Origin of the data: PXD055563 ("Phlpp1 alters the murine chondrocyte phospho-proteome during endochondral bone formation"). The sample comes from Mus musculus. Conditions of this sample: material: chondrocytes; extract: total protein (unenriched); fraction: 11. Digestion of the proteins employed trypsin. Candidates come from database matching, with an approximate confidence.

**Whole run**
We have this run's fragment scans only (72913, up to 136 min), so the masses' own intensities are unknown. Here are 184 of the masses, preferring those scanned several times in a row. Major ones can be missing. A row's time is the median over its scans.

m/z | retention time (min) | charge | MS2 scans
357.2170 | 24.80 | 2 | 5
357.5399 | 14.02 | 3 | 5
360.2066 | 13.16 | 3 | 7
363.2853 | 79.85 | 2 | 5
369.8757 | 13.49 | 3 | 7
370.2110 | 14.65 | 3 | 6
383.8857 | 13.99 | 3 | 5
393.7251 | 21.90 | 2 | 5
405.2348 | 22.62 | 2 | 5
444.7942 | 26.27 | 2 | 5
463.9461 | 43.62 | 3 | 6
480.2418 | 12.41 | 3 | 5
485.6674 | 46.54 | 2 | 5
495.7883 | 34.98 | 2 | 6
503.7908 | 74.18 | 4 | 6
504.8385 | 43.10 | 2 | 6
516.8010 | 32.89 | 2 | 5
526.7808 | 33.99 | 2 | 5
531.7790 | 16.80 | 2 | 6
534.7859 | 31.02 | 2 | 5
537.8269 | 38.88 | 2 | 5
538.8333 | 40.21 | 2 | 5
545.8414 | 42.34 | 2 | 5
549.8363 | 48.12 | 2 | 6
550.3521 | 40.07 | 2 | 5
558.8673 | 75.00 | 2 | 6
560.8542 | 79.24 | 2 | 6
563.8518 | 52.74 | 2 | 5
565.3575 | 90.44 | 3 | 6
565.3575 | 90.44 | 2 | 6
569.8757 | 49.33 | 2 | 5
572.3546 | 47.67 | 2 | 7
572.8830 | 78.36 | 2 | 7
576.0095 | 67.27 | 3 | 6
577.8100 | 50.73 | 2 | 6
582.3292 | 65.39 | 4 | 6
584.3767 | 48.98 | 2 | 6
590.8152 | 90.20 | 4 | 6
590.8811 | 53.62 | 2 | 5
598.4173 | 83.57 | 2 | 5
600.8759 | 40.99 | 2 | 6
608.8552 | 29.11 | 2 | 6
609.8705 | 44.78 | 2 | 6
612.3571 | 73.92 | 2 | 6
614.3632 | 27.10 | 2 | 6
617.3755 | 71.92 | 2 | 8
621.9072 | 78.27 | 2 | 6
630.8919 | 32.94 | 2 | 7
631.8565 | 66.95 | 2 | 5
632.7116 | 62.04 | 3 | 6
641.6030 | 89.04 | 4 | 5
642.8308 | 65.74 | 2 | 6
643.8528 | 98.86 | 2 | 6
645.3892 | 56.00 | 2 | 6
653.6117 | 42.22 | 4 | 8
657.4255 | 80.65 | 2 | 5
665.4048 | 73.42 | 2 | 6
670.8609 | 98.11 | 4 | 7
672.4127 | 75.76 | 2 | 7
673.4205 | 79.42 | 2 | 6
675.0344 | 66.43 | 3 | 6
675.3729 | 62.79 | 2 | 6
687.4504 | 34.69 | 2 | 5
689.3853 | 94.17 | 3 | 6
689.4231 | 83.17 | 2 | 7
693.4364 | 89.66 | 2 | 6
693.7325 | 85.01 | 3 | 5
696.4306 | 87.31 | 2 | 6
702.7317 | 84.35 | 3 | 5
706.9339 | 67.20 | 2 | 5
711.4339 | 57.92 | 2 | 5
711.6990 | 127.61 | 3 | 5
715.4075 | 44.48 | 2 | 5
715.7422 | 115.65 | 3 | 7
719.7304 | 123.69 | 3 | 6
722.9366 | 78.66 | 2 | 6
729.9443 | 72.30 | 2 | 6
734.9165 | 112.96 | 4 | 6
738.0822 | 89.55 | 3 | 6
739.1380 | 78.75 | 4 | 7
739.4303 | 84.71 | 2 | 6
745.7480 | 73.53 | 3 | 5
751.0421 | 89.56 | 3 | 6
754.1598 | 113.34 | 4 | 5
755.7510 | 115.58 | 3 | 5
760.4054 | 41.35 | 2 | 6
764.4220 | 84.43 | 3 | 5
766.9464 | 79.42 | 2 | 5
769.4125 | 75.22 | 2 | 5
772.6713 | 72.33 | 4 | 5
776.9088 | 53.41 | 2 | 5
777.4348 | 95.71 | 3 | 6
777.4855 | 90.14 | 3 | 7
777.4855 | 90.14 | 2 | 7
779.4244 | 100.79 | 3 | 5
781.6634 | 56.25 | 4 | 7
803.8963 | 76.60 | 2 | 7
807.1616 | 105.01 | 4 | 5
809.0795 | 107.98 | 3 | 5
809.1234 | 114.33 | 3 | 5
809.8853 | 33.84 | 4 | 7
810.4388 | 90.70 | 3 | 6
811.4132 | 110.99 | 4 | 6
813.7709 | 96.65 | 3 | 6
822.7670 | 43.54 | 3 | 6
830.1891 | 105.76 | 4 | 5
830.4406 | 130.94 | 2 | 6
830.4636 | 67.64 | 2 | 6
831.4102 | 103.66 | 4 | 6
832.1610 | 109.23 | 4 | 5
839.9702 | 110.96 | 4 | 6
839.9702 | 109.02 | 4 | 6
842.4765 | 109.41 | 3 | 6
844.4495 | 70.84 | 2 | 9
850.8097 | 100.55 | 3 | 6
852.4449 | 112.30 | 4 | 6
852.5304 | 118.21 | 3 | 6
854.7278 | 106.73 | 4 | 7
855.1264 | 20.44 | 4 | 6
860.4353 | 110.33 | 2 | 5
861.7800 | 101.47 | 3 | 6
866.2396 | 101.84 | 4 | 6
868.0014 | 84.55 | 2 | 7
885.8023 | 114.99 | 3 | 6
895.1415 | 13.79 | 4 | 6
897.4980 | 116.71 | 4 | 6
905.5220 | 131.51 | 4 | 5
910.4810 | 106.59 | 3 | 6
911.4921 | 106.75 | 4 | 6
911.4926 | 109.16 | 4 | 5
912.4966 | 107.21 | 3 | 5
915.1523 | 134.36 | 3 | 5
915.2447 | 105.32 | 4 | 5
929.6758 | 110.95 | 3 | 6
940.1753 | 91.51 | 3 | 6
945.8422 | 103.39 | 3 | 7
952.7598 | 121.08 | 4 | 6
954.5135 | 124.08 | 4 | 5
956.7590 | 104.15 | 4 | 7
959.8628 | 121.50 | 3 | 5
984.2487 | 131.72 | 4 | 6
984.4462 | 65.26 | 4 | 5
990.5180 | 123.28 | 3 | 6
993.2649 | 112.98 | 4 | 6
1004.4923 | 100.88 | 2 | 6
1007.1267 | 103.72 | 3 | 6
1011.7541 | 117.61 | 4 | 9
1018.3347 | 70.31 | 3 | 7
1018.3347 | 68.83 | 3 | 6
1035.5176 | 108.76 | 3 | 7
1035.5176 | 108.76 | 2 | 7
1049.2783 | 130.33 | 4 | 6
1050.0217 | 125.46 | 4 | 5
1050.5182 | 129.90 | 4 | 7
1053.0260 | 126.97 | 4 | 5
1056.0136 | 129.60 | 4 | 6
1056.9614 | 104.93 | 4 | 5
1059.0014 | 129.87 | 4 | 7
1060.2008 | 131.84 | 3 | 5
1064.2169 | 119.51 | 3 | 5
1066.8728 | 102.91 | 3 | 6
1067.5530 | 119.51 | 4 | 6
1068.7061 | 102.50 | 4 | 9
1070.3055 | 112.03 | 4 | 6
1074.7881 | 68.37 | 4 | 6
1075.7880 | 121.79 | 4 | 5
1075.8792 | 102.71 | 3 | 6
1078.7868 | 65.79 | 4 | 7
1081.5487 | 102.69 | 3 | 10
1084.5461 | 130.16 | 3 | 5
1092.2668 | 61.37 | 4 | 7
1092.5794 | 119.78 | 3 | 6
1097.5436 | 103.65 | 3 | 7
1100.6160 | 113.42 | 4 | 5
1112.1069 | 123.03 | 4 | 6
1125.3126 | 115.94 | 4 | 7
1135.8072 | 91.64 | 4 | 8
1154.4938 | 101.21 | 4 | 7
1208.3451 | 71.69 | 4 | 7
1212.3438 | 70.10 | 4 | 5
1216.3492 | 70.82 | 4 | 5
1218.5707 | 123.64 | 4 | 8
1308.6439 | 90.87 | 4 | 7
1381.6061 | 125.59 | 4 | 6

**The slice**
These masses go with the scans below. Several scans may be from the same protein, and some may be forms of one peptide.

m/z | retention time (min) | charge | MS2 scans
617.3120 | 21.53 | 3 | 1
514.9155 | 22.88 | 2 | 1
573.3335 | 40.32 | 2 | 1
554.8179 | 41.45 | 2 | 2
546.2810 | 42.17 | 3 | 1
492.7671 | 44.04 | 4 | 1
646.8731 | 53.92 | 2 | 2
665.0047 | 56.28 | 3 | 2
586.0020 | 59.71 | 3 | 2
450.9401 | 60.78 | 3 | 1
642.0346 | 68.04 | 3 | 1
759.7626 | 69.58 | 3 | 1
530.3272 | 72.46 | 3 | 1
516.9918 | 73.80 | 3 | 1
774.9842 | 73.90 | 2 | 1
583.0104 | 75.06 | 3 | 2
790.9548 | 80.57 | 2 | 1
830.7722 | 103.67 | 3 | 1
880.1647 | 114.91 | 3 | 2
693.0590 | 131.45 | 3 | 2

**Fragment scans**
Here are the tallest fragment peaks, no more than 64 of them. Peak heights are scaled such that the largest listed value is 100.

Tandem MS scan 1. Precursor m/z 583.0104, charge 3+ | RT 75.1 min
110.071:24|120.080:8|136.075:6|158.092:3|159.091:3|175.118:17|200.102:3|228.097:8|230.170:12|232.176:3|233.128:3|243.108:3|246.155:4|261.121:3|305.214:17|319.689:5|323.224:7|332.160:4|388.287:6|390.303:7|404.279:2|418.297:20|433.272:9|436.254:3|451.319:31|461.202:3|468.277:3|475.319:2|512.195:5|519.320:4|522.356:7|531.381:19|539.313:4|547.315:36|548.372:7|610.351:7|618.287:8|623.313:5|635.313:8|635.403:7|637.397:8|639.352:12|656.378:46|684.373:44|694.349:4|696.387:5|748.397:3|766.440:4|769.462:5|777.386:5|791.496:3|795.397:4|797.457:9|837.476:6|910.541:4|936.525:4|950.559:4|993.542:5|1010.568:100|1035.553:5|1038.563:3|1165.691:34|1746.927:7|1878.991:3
Proposed peptides: {"(+304.21)-QNHLLAEWK(+304.21)": "almost certain"}
Fragment annotation: 110.071: immonium H, 159.091: immonium W, 305.214: tag ion, 433.272: b1, 451.319: y1, 519.320: a2, 547.315: b2, 637.397: y2, 656.378: a3, 684.373: b3, 766.440: y3, 769.462: a4, 797.457: b4, 837.476: y4, 910.541: b5, 950.559: y5

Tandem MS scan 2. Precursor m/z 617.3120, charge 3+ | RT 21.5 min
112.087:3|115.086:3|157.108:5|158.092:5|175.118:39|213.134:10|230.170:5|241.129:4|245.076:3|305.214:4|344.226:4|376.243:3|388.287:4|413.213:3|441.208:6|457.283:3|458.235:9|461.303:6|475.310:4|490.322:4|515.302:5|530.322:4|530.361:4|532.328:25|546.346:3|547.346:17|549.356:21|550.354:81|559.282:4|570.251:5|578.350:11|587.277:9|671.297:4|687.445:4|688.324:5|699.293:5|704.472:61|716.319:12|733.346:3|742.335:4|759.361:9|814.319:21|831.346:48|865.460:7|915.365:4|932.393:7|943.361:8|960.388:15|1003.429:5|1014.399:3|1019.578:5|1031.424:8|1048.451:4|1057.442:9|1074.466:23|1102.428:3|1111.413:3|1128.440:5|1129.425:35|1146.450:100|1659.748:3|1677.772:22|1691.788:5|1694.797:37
Proposed peptides: {"RTAEEEDEADPK(+304.21)R": "almost certain"}
Fragment annotation: 112.087: immonium R-17, 157.108: y1-18, 158.092: y1-17, 175.118: y1, 241.129: b2-17, 245.076: int ED, 305.214: tag ion, 344.226: y3-17(2+), 441.208: b4-17, 458.235: b4, 530.361: int PK(+304.21), 559.282: a5, 570.251: b5-17, 587.277: b5, 687.445: y3-17, 688.324: a6, 699.293: b6-17, 704.472: y3, 716.319: b6, 814.319: b7-17, 831.346: b7, 932.393: a8, 943.361: b8-17, 960.388: b8, 1003.429: a9, 1014.399: b9-17, 1019.578: y6, 1031.424: b9, 1128.440: b10-18, 1129.425: b10-17, 1146.450: b10

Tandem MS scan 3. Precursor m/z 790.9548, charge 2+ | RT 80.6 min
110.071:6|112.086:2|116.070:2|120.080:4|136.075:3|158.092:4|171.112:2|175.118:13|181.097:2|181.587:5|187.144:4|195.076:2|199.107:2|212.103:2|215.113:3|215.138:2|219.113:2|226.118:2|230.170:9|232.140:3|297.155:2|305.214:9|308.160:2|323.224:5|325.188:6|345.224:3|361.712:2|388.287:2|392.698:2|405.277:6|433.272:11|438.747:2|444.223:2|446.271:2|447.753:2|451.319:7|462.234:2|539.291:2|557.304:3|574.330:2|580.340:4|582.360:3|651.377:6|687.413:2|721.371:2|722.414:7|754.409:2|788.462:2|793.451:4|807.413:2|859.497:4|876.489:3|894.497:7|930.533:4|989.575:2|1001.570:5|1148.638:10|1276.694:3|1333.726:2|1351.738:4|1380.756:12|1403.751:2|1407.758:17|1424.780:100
Proposed peptides: {"(+304.21)-QFAAATIQTIGR": "almost certain"}
Fragment annotation: 112.086: immonium R-17, 120.080: immonium F, 158.092: y1-17, 175.118: y1, 215.113: y2-17, 232.140: y2, 305.214: tag ion, 345.224: y3, 405.277: a1, 433.272: b1, 446.271: y4, 557.304: y5-17, 574.330: y5, 580.340: b2, 651.377: b3, 687.413: y6, 722.414: b4, 788.462: y7, 793.451: b5, 859.497: y8, 876.489: b6-18, 894.497: b6, 930.533: y9, 989.575: b7-18, 1001.570: y10, 1148.638: y11

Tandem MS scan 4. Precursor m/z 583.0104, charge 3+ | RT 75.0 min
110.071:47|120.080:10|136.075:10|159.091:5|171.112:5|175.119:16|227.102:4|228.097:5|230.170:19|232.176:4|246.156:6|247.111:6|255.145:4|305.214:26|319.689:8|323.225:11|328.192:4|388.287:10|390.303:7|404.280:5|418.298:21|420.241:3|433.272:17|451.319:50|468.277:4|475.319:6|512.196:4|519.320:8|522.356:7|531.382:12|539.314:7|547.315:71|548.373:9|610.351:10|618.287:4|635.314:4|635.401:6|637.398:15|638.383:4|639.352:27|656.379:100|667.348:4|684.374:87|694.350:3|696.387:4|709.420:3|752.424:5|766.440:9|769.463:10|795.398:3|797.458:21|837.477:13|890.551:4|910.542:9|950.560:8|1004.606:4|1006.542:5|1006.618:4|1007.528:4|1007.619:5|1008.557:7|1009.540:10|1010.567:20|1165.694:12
The same precursor as scan 1 and at about the same time. Recurring here: scan 1's b3, b4, b5, y1, y2, y3, y4 and y5.
Proposed peptides: {"(+304.21)-QNHLLAEWK(+304.21)": "almost certain"}
Fragment annotation: 110.071: immonium H, 159.091: immonium W, 305.214: tag ion, 433.272: b1, 451.319: y1, 519.320: a2, 547.315: b2, 637.398: y2, 656.379: a3, 667.348: b3-17, 684.374: b3, 766.440: y3, 769.463: a4, 797.458: b4, 837.477: y4, 910.542: b5, 950.560: y5

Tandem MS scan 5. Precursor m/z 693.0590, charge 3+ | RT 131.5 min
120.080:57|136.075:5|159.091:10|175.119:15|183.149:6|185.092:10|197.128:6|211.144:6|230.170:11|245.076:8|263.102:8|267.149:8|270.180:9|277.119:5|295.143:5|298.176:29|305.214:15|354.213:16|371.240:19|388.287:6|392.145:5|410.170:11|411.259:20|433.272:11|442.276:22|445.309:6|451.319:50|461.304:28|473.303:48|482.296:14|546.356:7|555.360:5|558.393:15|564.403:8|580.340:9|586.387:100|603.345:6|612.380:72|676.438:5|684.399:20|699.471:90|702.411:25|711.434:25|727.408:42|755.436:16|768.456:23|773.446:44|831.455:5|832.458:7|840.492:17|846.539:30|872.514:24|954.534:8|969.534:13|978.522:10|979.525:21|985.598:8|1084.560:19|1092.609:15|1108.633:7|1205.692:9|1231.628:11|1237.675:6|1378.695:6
Proposed peptides: {"(+304.21)-PAIIFFDEIDGLAPVR": "almost certain"}
Fragment annotation: 120.080: immonium F, 175.119: y1, 197.128: int PV, 245.076: int DE, 263.102: int FD, 267.149: int FF-28, 295.143: int FF, 305.214: tag ion, 354.213: y3-17, 371.240: y3, 392.145: int FDE, 410.170: int FFD, 442.276: y4, 445.309: a2, 473.303: b2, 555.360: y5, 558.393: a3, 586.387: b3, 612.380: y6, 699.471: b4, 727.408: y7, 840.492: y8, 846.539: b5, 969.534: y9, 1084.560: y10, 1108.633: b7, 1231.628: y11, 1237.675: b8, 1378.695: y12

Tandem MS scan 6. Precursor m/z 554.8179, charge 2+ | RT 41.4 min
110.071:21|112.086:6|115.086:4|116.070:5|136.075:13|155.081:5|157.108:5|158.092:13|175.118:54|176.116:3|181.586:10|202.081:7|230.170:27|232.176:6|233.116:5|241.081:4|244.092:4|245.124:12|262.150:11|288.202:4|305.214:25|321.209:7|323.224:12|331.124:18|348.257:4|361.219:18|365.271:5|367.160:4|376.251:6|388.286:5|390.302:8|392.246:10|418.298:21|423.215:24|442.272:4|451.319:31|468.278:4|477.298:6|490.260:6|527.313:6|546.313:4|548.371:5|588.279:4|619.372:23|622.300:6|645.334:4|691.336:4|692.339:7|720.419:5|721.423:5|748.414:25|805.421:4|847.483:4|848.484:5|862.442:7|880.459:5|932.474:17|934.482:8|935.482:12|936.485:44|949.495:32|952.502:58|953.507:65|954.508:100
Proposed peptides: {"(+304.21)-LSNEVSR": "almost certain"}
Fragment annotation: 112.086: immonium R-17, 157.108: y1-18, 158.092: y1-17, 175.118: y1, 245.124: y2-17, 262.150: y2, 305.214: tag ion, 331.124: int SNE, 361.219: y3, 390.302: a1, 418.298: b1, 490.260: y4, 619.372: b3, 691.336: y6, 720.419: a4, 748.414: b4, 847.483: b5

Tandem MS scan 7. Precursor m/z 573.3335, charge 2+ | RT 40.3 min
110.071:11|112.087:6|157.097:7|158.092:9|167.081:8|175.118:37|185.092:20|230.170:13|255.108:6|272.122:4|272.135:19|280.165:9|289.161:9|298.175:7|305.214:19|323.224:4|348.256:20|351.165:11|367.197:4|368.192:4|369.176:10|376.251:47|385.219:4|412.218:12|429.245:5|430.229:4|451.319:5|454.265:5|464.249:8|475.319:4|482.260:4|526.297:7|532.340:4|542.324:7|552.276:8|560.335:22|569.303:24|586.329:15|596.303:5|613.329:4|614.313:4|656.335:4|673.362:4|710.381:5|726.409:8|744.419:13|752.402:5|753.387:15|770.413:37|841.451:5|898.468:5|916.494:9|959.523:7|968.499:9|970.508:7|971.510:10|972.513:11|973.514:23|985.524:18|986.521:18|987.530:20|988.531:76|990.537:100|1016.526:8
Proposed peptides: {"(+304.21)-APSPSINR": "almost certain"}
Fragment annotation: 112.087: immonium R-17, 158.092: y1-17, 175.118: y1, 272.122: int SPS, 272.135: y2-17, 280.165: int PSI-18, 289.161: y2, 298.175: int PSI, 305.214: tag ion, 348.256: a1, 369.176: int PSPS, 376.251: b1, 385.219: y3-17, 412.218: int PSIN, 482.260: int PSPSI, 532.340: a3, 542.324: b3-18, 560.335: b3, 569.303: y5-17, 586.329: y5, 596.303: int PSPSIN, 656.335: y6-17, 673.362: y6, 726.409: b5-18, 744.419: b5, 752.402: y7-18, 753.387: y7-17, 770.413: y7

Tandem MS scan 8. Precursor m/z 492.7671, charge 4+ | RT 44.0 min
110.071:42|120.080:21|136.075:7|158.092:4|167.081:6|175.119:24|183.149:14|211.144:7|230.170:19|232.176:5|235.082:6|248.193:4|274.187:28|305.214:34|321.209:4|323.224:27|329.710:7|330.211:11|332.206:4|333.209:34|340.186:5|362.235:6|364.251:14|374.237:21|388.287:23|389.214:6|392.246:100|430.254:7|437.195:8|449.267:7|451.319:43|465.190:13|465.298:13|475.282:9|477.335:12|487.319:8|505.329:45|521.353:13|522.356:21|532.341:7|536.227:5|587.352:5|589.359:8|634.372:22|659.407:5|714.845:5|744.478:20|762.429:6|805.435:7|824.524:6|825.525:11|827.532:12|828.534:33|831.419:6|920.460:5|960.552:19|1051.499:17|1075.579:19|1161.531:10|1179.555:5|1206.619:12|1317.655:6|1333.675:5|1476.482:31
Proposed peptides: {"(+304.21)-SIEQMDTDHK(+304.21)R": "almost certain"}
Fragment annotation: 110.071: immonium H, 158.092: y1-17, 175.119: y1, 305.214: tag ion, 364.251: a1, 392.246: b1, 430.254: y4(2+), 477.335: a2, 487.319: b2-18, 505.329: b2, 634.372: b3, 744.478: y3, 762.429: b4, 960.552: y5, 1075.579: y6, 1206.619: y7, 1317.655: y8-17

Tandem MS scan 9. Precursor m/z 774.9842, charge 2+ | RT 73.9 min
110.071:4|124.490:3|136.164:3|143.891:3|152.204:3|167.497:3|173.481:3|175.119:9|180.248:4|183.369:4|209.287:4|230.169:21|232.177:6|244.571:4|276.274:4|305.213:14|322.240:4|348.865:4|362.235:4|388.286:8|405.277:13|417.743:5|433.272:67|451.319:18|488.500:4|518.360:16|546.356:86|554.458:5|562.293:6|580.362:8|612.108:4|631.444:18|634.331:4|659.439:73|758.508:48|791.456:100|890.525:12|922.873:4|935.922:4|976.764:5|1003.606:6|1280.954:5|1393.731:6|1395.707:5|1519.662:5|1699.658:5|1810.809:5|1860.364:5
Proposed peptides: {"(+304.21)-QLIVPNEK(+304.21)": "almost certain"}
Fragment annotation: 305.213: tag ion, 405.277: a1, 433.272: b1, 451.319: y1, 518.360: a2, 546.356: b2, 580.362: y2, 631.444: a3, 659.439: b3, 758.508: b4, 791.456: y4, 890.525: y5, 1003.606: y6

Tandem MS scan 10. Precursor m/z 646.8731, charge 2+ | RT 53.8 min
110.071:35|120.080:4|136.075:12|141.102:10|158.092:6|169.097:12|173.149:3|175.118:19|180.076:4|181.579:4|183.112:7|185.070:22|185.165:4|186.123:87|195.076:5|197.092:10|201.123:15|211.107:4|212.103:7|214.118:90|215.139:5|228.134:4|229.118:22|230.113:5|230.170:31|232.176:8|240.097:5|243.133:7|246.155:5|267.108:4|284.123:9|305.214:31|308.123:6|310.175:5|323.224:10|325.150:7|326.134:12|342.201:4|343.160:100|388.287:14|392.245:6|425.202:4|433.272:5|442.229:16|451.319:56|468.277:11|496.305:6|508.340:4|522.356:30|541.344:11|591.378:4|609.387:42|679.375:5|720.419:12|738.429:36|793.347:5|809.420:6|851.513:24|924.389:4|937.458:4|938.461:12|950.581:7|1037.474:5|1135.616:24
Proposed peptides: {"NVEVIESAK(+304.21)": "almost certain"}
Fragment annotation: 186.123: a2, 197.092: b2-17, 201.123: int VE-28, 211.107: int VE-18, 214.118: b2, 215.139: int IE-28, 229.118: int VE, 243.133: int IE, 305.214: tag ion, 325.150: b3-18, 326.134: b3-17, 342.201: int EVI, 343.160: b3, 425.202: b4-17, 442.229: b4, 451.319: y1, 522.356: y2, 591.378: y3-18, 609.387: y3, 720.419: y4-18, 738.429: y4, 851.513: y5, 950.581: y6

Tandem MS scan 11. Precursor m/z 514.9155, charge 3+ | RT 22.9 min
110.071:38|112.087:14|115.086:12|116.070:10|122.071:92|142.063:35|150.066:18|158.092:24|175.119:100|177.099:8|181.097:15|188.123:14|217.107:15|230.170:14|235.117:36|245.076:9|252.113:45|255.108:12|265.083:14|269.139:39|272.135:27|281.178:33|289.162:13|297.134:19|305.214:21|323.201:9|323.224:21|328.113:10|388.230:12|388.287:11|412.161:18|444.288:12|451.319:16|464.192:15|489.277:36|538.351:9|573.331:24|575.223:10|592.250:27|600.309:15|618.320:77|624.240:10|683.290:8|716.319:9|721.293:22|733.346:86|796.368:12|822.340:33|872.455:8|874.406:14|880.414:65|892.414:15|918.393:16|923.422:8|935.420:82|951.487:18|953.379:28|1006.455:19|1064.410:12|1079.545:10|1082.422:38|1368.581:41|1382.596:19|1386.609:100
Proposed peptides: {"(+304.21)-REMTEQC(+57.02)ER": "almost certain"}
Fragment annotation: 112.087: immonium R-17, 158.092: y1-17, 175.119: y1, 305.214: tag ion, 464.192: y3, 573.331: b2-17, 575.223: y4-17, 592.250: y4, 721.293: y5, 822.340: y6, 951.487: b5, 953.379: y7, 1064.410: y8-18, 1079.545: b6, 1082.422: y8

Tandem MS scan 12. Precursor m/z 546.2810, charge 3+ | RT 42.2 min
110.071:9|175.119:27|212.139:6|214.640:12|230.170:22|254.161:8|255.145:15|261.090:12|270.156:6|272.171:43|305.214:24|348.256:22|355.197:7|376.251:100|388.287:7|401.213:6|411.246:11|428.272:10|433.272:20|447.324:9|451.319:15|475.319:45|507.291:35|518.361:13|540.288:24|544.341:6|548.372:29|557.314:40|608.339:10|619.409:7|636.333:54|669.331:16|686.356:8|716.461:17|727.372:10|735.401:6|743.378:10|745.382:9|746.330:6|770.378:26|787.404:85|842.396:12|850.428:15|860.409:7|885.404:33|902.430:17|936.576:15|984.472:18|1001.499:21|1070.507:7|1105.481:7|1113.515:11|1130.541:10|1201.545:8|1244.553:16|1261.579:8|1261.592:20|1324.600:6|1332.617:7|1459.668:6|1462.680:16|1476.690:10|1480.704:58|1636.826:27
Proposed peptides: {"(+304.21)-AMEVDTEERPR": "almost certain"}
Fragment annotation: 175.119: y1, 214.640: y3(2+), 254.161: y2-18, 255.145: y2-17, 261.090: int ME, 270.156: y4-18(2+), 272.171: y2, 305.214: tag ion, 348.256: a1, 376.251: b1, 411.246: y3-17, 428.272: y3, 507.291: b2, 557.314: y4, 608.339: a3, 636.333: b3, 669.331: y5-17, 686.356: y5, 735.401: b4, 770.378: y6-17, 787.404: y6, 850.428: b5, 885.404: y7-17, 902.430: y7, 984.472: y8-17, 1001.499: y8, 1113.515: y9-17, 1130.541: y9, 1244.553: y10-17, 1261.579: y10, 1636.826: p

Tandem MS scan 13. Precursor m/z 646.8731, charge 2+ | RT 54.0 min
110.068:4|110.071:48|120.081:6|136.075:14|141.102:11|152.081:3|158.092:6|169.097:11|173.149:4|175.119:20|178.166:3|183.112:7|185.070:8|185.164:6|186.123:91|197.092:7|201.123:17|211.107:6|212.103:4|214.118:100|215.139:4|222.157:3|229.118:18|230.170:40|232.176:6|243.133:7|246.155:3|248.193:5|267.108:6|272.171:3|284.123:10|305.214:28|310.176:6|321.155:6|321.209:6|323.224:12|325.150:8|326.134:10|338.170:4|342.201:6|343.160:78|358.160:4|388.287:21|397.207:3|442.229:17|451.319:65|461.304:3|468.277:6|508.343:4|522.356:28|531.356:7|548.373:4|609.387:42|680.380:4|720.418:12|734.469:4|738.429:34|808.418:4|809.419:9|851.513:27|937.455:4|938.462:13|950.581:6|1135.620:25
Same precursor as scan 10 and at about the same time. The peaks in common include that scan's b3, b4, y1, y2, y3, y4, y5 and y6.
Proposed peptides: {"NVEVIESAK(+304.21)": "almost certain"}
Fragment annotation: 186.123: a2, 197.092: b2-17, 201.123: int VE-28, 211.107: int VE-18, 214.118: b2, 215.139: int IE-28, 229.118: int VE, 243.133: int IE, 305.214: tag ion, 325.150: b3-18, 326.134: b3-17, 342.201: int EVI, 343.160: b3, 442.229: b4, 451.319: y1, 522.356: y2, 609.387: y3, 720.418: y4-18, 738.429: y4, 851.513: y5, 950.581: y6

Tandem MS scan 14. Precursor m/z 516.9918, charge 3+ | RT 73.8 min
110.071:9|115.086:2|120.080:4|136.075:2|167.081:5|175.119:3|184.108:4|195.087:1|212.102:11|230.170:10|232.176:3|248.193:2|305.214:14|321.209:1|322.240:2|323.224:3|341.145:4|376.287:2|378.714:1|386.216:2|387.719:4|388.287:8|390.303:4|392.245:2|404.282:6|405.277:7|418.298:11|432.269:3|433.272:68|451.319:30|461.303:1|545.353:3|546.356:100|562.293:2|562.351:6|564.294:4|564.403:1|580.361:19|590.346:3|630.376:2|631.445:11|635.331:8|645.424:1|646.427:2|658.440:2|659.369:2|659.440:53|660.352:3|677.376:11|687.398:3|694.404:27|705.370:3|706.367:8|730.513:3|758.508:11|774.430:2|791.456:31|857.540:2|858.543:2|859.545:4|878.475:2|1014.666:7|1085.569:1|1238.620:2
The same neutral mass as scan 9, at another charge and at about the same time. The peaks in common include that scan's b1, b2, b3, b4, y1, y2 and y4.
Proposed peptides: {"(+304.21)-QLIVPNEK(+304.21)": "almost certain"}
Fragment annotation: 184.108: int PN-28, 212.102: int PN, 305.214: tag ion, 341.145: int PNE, 387.719: y4-17(2+), 405.277: a1, 433.272: b1, 451.319: y1, 546.356: b2, 562.351: y2-18, 580.361: y2, 631.445: a3, 659.440: b3, 677.376: y3-17, 694.404: y3, 730.513: a4, 758.508: b4, 774.430: y4-17, 791.456: y4

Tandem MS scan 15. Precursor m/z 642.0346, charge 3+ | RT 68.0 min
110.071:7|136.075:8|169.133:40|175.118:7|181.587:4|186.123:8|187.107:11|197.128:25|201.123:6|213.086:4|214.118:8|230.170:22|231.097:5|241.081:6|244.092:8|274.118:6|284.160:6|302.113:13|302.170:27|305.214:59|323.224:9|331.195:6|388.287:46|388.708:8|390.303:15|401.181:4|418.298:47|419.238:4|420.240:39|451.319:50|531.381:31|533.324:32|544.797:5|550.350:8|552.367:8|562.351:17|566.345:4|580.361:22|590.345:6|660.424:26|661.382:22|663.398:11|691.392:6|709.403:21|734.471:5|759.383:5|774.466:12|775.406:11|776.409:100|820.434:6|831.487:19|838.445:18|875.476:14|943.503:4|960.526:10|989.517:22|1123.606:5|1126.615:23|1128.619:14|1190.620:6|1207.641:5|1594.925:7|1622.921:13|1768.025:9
Proposed peptides: {"(+304.21)-IIENGETEK(+304.21)PVS": "almost certain"}
Fragment annotation: 187.107: y2-18, 284.160: y3-18, 302.170: y3, 305.214: tag ion, 390.303: a1, 418.298: b1, 531.381: b2, 660.424: b3, 663.398: int TEK(+304.21), 734.471: y4, 774.466: b4, 831.487: b5, 943.503: b6-17, 960.526: b6, 1190.620: b8, 1594.925: a9, 1622.921: b9
Apparently also in the isolation window: (+304.21)-DIQDVNVEEEK(+304.21) (3+), giving 451.319: y1, 533.324: b2, 580.361: y2, 661.382: b3, 709.403: y3, 776.409: b4, 838.445: y4, 875.476: b5, 989.517: b6

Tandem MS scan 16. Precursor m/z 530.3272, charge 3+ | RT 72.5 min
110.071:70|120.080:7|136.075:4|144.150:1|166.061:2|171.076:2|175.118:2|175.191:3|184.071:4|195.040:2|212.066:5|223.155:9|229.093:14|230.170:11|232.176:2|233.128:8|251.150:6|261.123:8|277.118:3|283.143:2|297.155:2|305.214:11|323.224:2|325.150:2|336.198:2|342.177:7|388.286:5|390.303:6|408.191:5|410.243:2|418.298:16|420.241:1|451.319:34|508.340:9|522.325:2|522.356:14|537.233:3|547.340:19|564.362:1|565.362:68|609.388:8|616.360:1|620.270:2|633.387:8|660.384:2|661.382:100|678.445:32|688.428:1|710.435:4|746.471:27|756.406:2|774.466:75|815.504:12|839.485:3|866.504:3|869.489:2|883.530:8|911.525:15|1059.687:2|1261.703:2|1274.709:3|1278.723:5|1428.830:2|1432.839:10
Proposed peptides: {"(+304.21)-IENIHIGGK(+304.21)": "almost certain"}
Fragment annotation: 110.071: immonium H, 223.155: int IH-28, 251.150: int IH, 305.214: tag ion, 390.303: a1, 418.298: b1, 451.319: y1, 508.340: y2, 547.340: b2, 565.362: y3, 633.387: a3, 661.382: b3, 678.445: y4, 746.471: a4, 774.466: b4, 815.504: y5, 883.530: a5, 911.525: b5

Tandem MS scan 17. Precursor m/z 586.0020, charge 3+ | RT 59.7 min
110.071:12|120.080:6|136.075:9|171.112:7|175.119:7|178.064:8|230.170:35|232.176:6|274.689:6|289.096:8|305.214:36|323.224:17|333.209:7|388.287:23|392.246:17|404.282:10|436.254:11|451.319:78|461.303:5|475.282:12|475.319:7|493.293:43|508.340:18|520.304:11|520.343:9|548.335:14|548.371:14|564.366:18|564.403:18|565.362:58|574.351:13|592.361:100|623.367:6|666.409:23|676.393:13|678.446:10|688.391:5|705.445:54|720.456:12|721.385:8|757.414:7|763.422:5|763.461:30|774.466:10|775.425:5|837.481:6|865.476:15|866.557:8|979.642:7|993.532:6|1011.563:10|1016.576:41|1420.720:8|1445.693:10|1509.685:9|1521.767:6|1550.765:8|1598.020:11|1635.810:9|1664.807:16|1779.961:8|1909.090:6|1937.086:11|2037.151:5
Proposed peptides: {"(+304.21)-STVLC(+57.02)QPTGGK(+304.21)": "almost certain"}
Fragment annotation: 289.096: int C(+57.02)Q, 305.214: tag ion, 392.246: b1, 451.319: y1, 475.282: b2-18, 493.293: b2, 508.340: y2, 548.335: y3-17, 564.366: a3, 565.362: y3, 574.351: b3-18, 592.361: b3, 666.409: y4, 705.445: b4, 763.461: y5, 837.481: a5, 865.476: b5, 993.532: b6

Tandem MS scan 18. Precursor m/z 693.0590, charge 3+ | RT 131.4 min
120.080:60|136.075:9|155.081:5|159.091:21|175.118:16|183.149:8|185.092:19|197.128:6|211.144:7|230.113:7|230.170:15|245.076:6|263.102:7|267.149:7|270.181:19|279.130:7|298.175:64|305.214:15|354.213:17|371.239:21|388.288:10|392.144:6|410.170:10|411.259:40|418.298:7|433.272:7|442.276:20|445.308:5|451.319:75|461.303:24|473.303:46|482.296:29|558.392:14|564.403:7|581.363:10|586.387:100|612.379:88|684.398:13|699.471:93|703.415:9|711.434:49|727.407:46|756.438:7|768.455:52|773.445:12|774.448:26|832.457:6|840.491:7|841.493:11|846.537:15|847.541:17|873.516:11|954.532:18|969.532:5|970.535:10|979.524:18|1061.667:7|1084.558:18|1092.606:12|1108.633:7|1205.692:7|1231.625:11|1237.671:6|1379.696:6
Same precursor as scan 5 and at about the same time. Recurring here: scan 5's y3, y4, y6, y7, y8, y9, y10 and y11.
Proposed peptides: {"(+304.21)-PAIIFFDEIDGLAPVR": "almost certain"}
Fragment annotation: 120.080: immonium F, 175.118: y1, 197.128: int PV, 245.076: int DE, 263.102: int FD, 305.214: tag ion, 354.213: y3-17, 371.239: y3, 392.144: int FDE, 410.170: int FFD, 442.276: y4, 445.308: a2, 473.303: b2, 558.392: a3, 586.387: b3, 612.379: y6, 699.471: b4, 727.407: y7, 840.491: y8, 846.537: b5, 969.532: y9, 1084.558: y10, 1108.633: b7, 1231.625: y11, 1237.671: b8

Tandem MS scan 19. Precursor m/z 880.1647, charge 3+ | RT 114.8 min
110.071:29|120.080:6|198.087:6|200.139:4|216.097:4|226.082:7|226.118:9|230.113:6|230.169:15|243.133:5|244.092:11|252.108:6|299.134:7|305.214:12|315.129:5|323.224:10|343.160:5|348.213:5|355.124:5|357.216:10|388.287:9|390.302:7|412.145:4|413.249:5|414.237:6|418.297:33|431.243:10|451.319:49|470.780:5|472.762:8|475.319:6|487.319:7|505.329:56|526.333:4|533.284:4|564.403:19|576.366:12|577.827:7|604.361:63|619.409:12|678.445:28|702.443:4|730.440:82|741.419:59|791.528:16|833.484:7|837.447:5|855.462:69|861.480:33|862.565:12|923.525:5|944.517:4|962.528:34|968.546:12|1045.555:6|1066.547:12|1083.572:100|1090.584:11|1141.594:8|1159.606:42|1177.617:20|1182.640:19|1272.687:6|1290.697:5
Proposed peptides: {"(+304.21)-LSPQMTQSLLENEALNLK(+304.21) selected as M+1": "almost certain"}
Fragment annotation: 198.087: int QS-18, 216.097: int QS, 226.082: int EN-18, 226.118: int PQ, 230.113: int TQ, 243.133: int LE, 244.092: int EN, 305.214: tag ion, 315.129: int NEA, 390.302: a1, 418.297: b1, 451.319: y1, 487.319: b2-18, 505.329: b2, 564.403: y2, 678.445: y3, 702.443: a4, 730.440: b4, 791.528: y4, 833.484: a5, 861.480: b5, 862.565: y5, 944.517: b6-18, 962.528: b6, 1090.584: b7, 1159.606: b8-18, 1177.617: b8, 1272.687: b9-18, 1290.697: b9

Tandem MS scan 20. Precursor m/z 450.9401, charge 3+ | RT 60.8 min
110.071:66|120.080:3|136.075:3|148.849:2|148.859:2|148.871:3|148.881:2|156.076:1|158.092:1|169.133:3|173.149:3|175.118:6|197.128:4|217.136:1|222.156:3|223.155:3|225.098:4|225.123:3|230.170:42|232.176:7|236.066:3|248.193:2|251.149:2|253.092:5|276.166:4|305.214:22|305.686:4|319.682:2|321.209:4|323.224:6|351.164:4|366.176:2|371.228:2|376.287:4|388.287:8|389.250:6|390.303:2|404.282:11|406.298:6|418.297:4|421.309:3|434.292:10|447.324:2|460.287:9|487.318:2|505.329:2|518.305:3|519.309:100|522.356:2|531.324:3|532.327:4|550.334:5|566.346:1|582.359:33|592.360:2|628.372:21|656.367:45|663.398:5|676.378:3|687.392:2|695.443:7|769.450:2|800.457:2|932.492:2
Proposed peptides: {"(+304.21)-LSSAHVYLR selected as M+1": "about even"}
Fragment annotation: 110.071: immonium H, 136.075: immonium Y, 158.092: y1-17, 175.118: y1, 305.214: tag ion, 390.303: a1, 418.297: b1, 487.318: b2-18, 505.329: b2, 532.327: y4-18, 550.334: y4, 592.360: b3, 663.398: b4, 687.392: y5, 800.457: b5, 932.492: y8

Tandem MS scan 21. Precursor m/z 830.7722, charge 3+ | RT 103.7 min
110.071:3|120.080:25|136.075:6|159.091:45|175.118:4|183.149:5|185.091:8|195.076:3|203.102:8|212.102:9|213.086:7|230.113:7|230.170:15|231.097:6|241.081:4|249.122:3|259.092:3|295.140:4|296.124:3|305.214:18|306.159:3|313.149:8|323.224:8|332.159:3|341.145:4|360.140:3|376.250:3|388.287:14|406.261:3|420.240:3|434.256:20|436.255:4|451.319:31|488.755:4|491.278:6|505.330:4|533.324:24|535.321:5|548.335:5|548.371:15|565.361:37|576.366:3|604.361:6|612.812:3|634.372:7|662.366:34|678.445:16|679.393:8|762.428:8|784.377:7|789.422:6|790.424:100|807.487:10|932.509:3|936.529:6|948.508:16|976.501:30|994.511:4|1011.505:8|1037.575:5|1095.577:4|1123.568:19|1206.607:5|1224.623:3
Proposed peptides: {"(+304.21)-EVEQWFTTQTEELNK(+304.21)": "almost certain"}
Fragment annotation: 120.080: immonium F, 159.091: immonium W, 185.091: int TT-18, 203.102: int TT, 212.102: int TQ-18, 213.086: int TE-18, 230.113: int TQ, 231.097: int TE, 241.081: int EE-18, 249.122: int FT, 259.092: int EE, 305.214: tag ion, 360.140: int TEE, 406.261: a1, 434.256: b1, 451.319: y1, 505.330: a2, 533.324: b2, 548.335: y2-17, 565.361: y2, 634.372: a3, 662.366: b3, 678.445: y3, 762.428: a4, 790.424: b4, 807.487: y4, 936.529: y5, 948.508: a5, 976.501: b5, 1037.575: y6, 1095.577: a6, 1123.568: b6, 1206.607: b7-18, 1224.623: b7

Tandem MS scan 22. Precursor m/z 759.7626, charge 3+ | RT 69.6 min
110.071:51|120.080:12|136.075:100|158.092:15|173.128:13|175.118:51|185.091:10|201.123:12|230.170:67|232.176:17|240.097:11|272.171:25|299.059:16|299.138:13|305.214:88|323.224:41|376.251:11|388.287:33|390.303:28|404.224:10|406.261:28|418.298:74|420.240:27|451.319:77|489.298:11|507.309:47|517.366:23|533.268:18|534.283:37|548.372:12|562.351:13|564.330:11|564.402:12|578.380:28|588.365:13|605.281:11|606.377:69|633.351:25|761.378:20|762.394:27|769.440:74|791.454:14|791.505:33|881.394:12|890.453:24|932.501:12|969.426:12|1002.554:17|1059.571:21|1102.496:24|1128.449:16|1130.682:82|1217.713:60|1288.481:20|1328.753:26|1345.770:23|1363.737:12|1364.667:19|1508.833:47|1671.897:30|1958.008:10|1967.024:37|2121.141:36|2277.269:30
Proposed peptides: {"(+304.21)-TTVYYQSPLESK(+304.21)PR": "almost certain"}
Fragment annotation: 136.075: immonium Y, 158.092: y1-17, 173.128: int TV-28, 175.118: y1, 185.091: int SP, 201.123: int TV, 272.171: y2, 305.214: tag ion, 406.261: b1, 489.298: b2-18, 507.309: b2, 578.380: a3, 588.365: b3-18, 606.377: b3, 769.440: b4, 791.505: y4, 932.501: b5, 1130.682: y7, 1217.713: y8, 1328.753: y9-17, 1345.770: y9, 1508.833: y10, 1671.897: y11, 2277.269: p
Apparently also in the isolation window: (+304.21)-IPEDLDETAGR (2+), giving 404.224: y4, 533.268: y5, 761.378: y7, 1102.496: y10

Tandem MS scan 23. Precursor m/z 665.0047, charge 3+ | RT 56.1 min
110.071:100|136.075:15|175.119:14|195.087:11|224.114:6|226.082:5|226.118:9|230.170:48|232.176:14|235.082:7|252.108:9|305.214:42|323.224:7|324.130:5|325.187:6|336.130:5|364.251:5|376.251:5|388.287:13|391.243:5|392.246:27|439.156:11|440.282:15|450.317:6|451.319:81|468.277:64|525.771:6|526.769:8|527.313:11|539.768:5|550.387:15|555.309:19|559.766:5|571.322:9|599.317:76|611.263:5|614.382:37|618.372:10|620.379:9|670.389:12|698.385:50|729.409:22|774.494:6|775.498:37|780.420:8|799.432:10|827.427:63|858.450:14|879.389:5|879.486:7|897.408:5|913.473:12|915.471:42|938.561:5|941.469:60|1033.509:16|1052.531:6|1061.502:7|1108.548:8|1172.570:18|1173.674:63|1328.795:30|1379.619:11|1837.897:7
Proposed peptides: {"(+304.21)-YMVENHGEDYK(+304.21)": "almost certain"}
Fragment annotation: 110.071: immonium H, 136.075: immonium Y, 195.087: int HG, 224.114: int NH-28, 252.108: int NH, 305.214: tag ion, 324.130: int HGE, 439.156: int HGED, 440.282: a1, 451.319: y1, 468.277: b1, 526.769: y6(2+), 539.768: b6(2+), 559.766: b7-17(2+), 571.322: a2, 599.317: b2, 614.382: y2, 670.389: a3, 698.385: b3, 729.409: y3, 799.432: a4, 827.427: b4, 858.450: y4, 913.473: a5, 915.471: y5, 941.469: b5, 1052.531: y6, 1061.502: b6-17, 1379.619: b9

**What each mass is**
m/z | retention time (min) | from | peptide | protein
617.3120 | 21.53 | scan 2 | RTAEEEDEADPK(+304.21)R | Ptms
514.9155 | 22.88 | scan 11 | (+304.21)-REMTEQC(+57.02)ER | Trip11
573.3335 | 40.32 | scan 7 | (+304.21)-APSPSINR | Rabgef1
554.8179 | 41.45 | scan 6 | (+304.21)-LSNEVSR | Trip11
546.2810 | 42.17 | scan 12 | (+304.21)-AMEVDTEERPR | Nop16
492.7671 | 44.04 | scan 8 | (+304.21)-SIEQMDTDHK(+304.21)R | Trip11
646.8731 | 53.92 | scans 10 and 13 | NVEVIESAK(+304.21) | Ap3b1
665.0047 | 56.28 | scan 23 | (+304.21)-YMVENHGEDYK(+304.21) | Nop16
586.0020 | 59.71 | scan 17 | (+304.21)-STVLC(+57.02)QPTGGK(+304.21) | Rps27 (or a close relative)
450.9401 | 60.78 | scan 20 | (+304.21)-LSSAHVYLR selected as M+1 (uncertain) | Ccdc25, if the peptide is right
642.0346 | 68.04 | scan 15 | (+304.21)-IIENGETEK(+304.21)PVS | Rexo2
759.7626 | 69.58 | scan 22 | (+304.21)-TTVYYQSPLESK(+304.21)PR | Atad2
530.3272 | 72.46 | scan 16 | (+304.21)-IENIHIGGK(+304.21) | Ap3b1
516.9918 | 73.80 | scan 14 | (+304.21)-QLIVPNEK(+304.21) | Ap3b1
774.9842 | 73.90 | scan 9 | (+304.21)-QLIVPNEK(+304.21) | Ap3b1
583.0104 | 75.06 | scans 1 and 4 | (+304.21)-QNHLLAEWK(+304.21) | Trip11
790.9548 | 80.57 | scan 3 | (+304.21)-QFAAATIQTIGR | Ap3b1
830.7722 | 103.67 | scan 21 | (+304.21)-EVEQWFTTQTEELNK(+304.21) | -
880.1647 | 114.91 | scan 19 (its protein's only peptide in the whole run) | (+304.21)-LSPQMTQSLLENEALNLK(+304.21) selected as M+1 | Unc5c (rests on one peptide)
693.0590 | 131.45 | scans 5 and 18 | (+304.21)-PAIIFFDEIDGLAPVR | Atad2

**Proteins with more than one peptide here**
- Scans 1, 4, 6, 8 and 11: 4 peptides of Thyroid hormone receptor interactor 11 (Trip11, B2RY51). These scans cover residues 178-184, 344-352, 778-788 and 1695-1703 of its 1976 residues.
- Scans 3, 9, 10, 13, 14 and 16: 4 peptides of AP-3 complex subunit beta-1 (Ap3b1, Q9Z1T1). These scans cover residues 420-431, 580-587, 651-659 and 925-933 of its 1105 residues.
- Scans 5, 18 and 22: 2 peptides of ATPase family AAA domain-containing protein 2 (Atad2, G3X963). These scans cover residues 280-293 and 504-519 of its 1364 residues.
- Scans 12 and 23: 2 peptides of Nucleolar protein 16 (Nop16, Q9CPT5). These scans cover residues 75-85 and 121-131 of its 178 residues.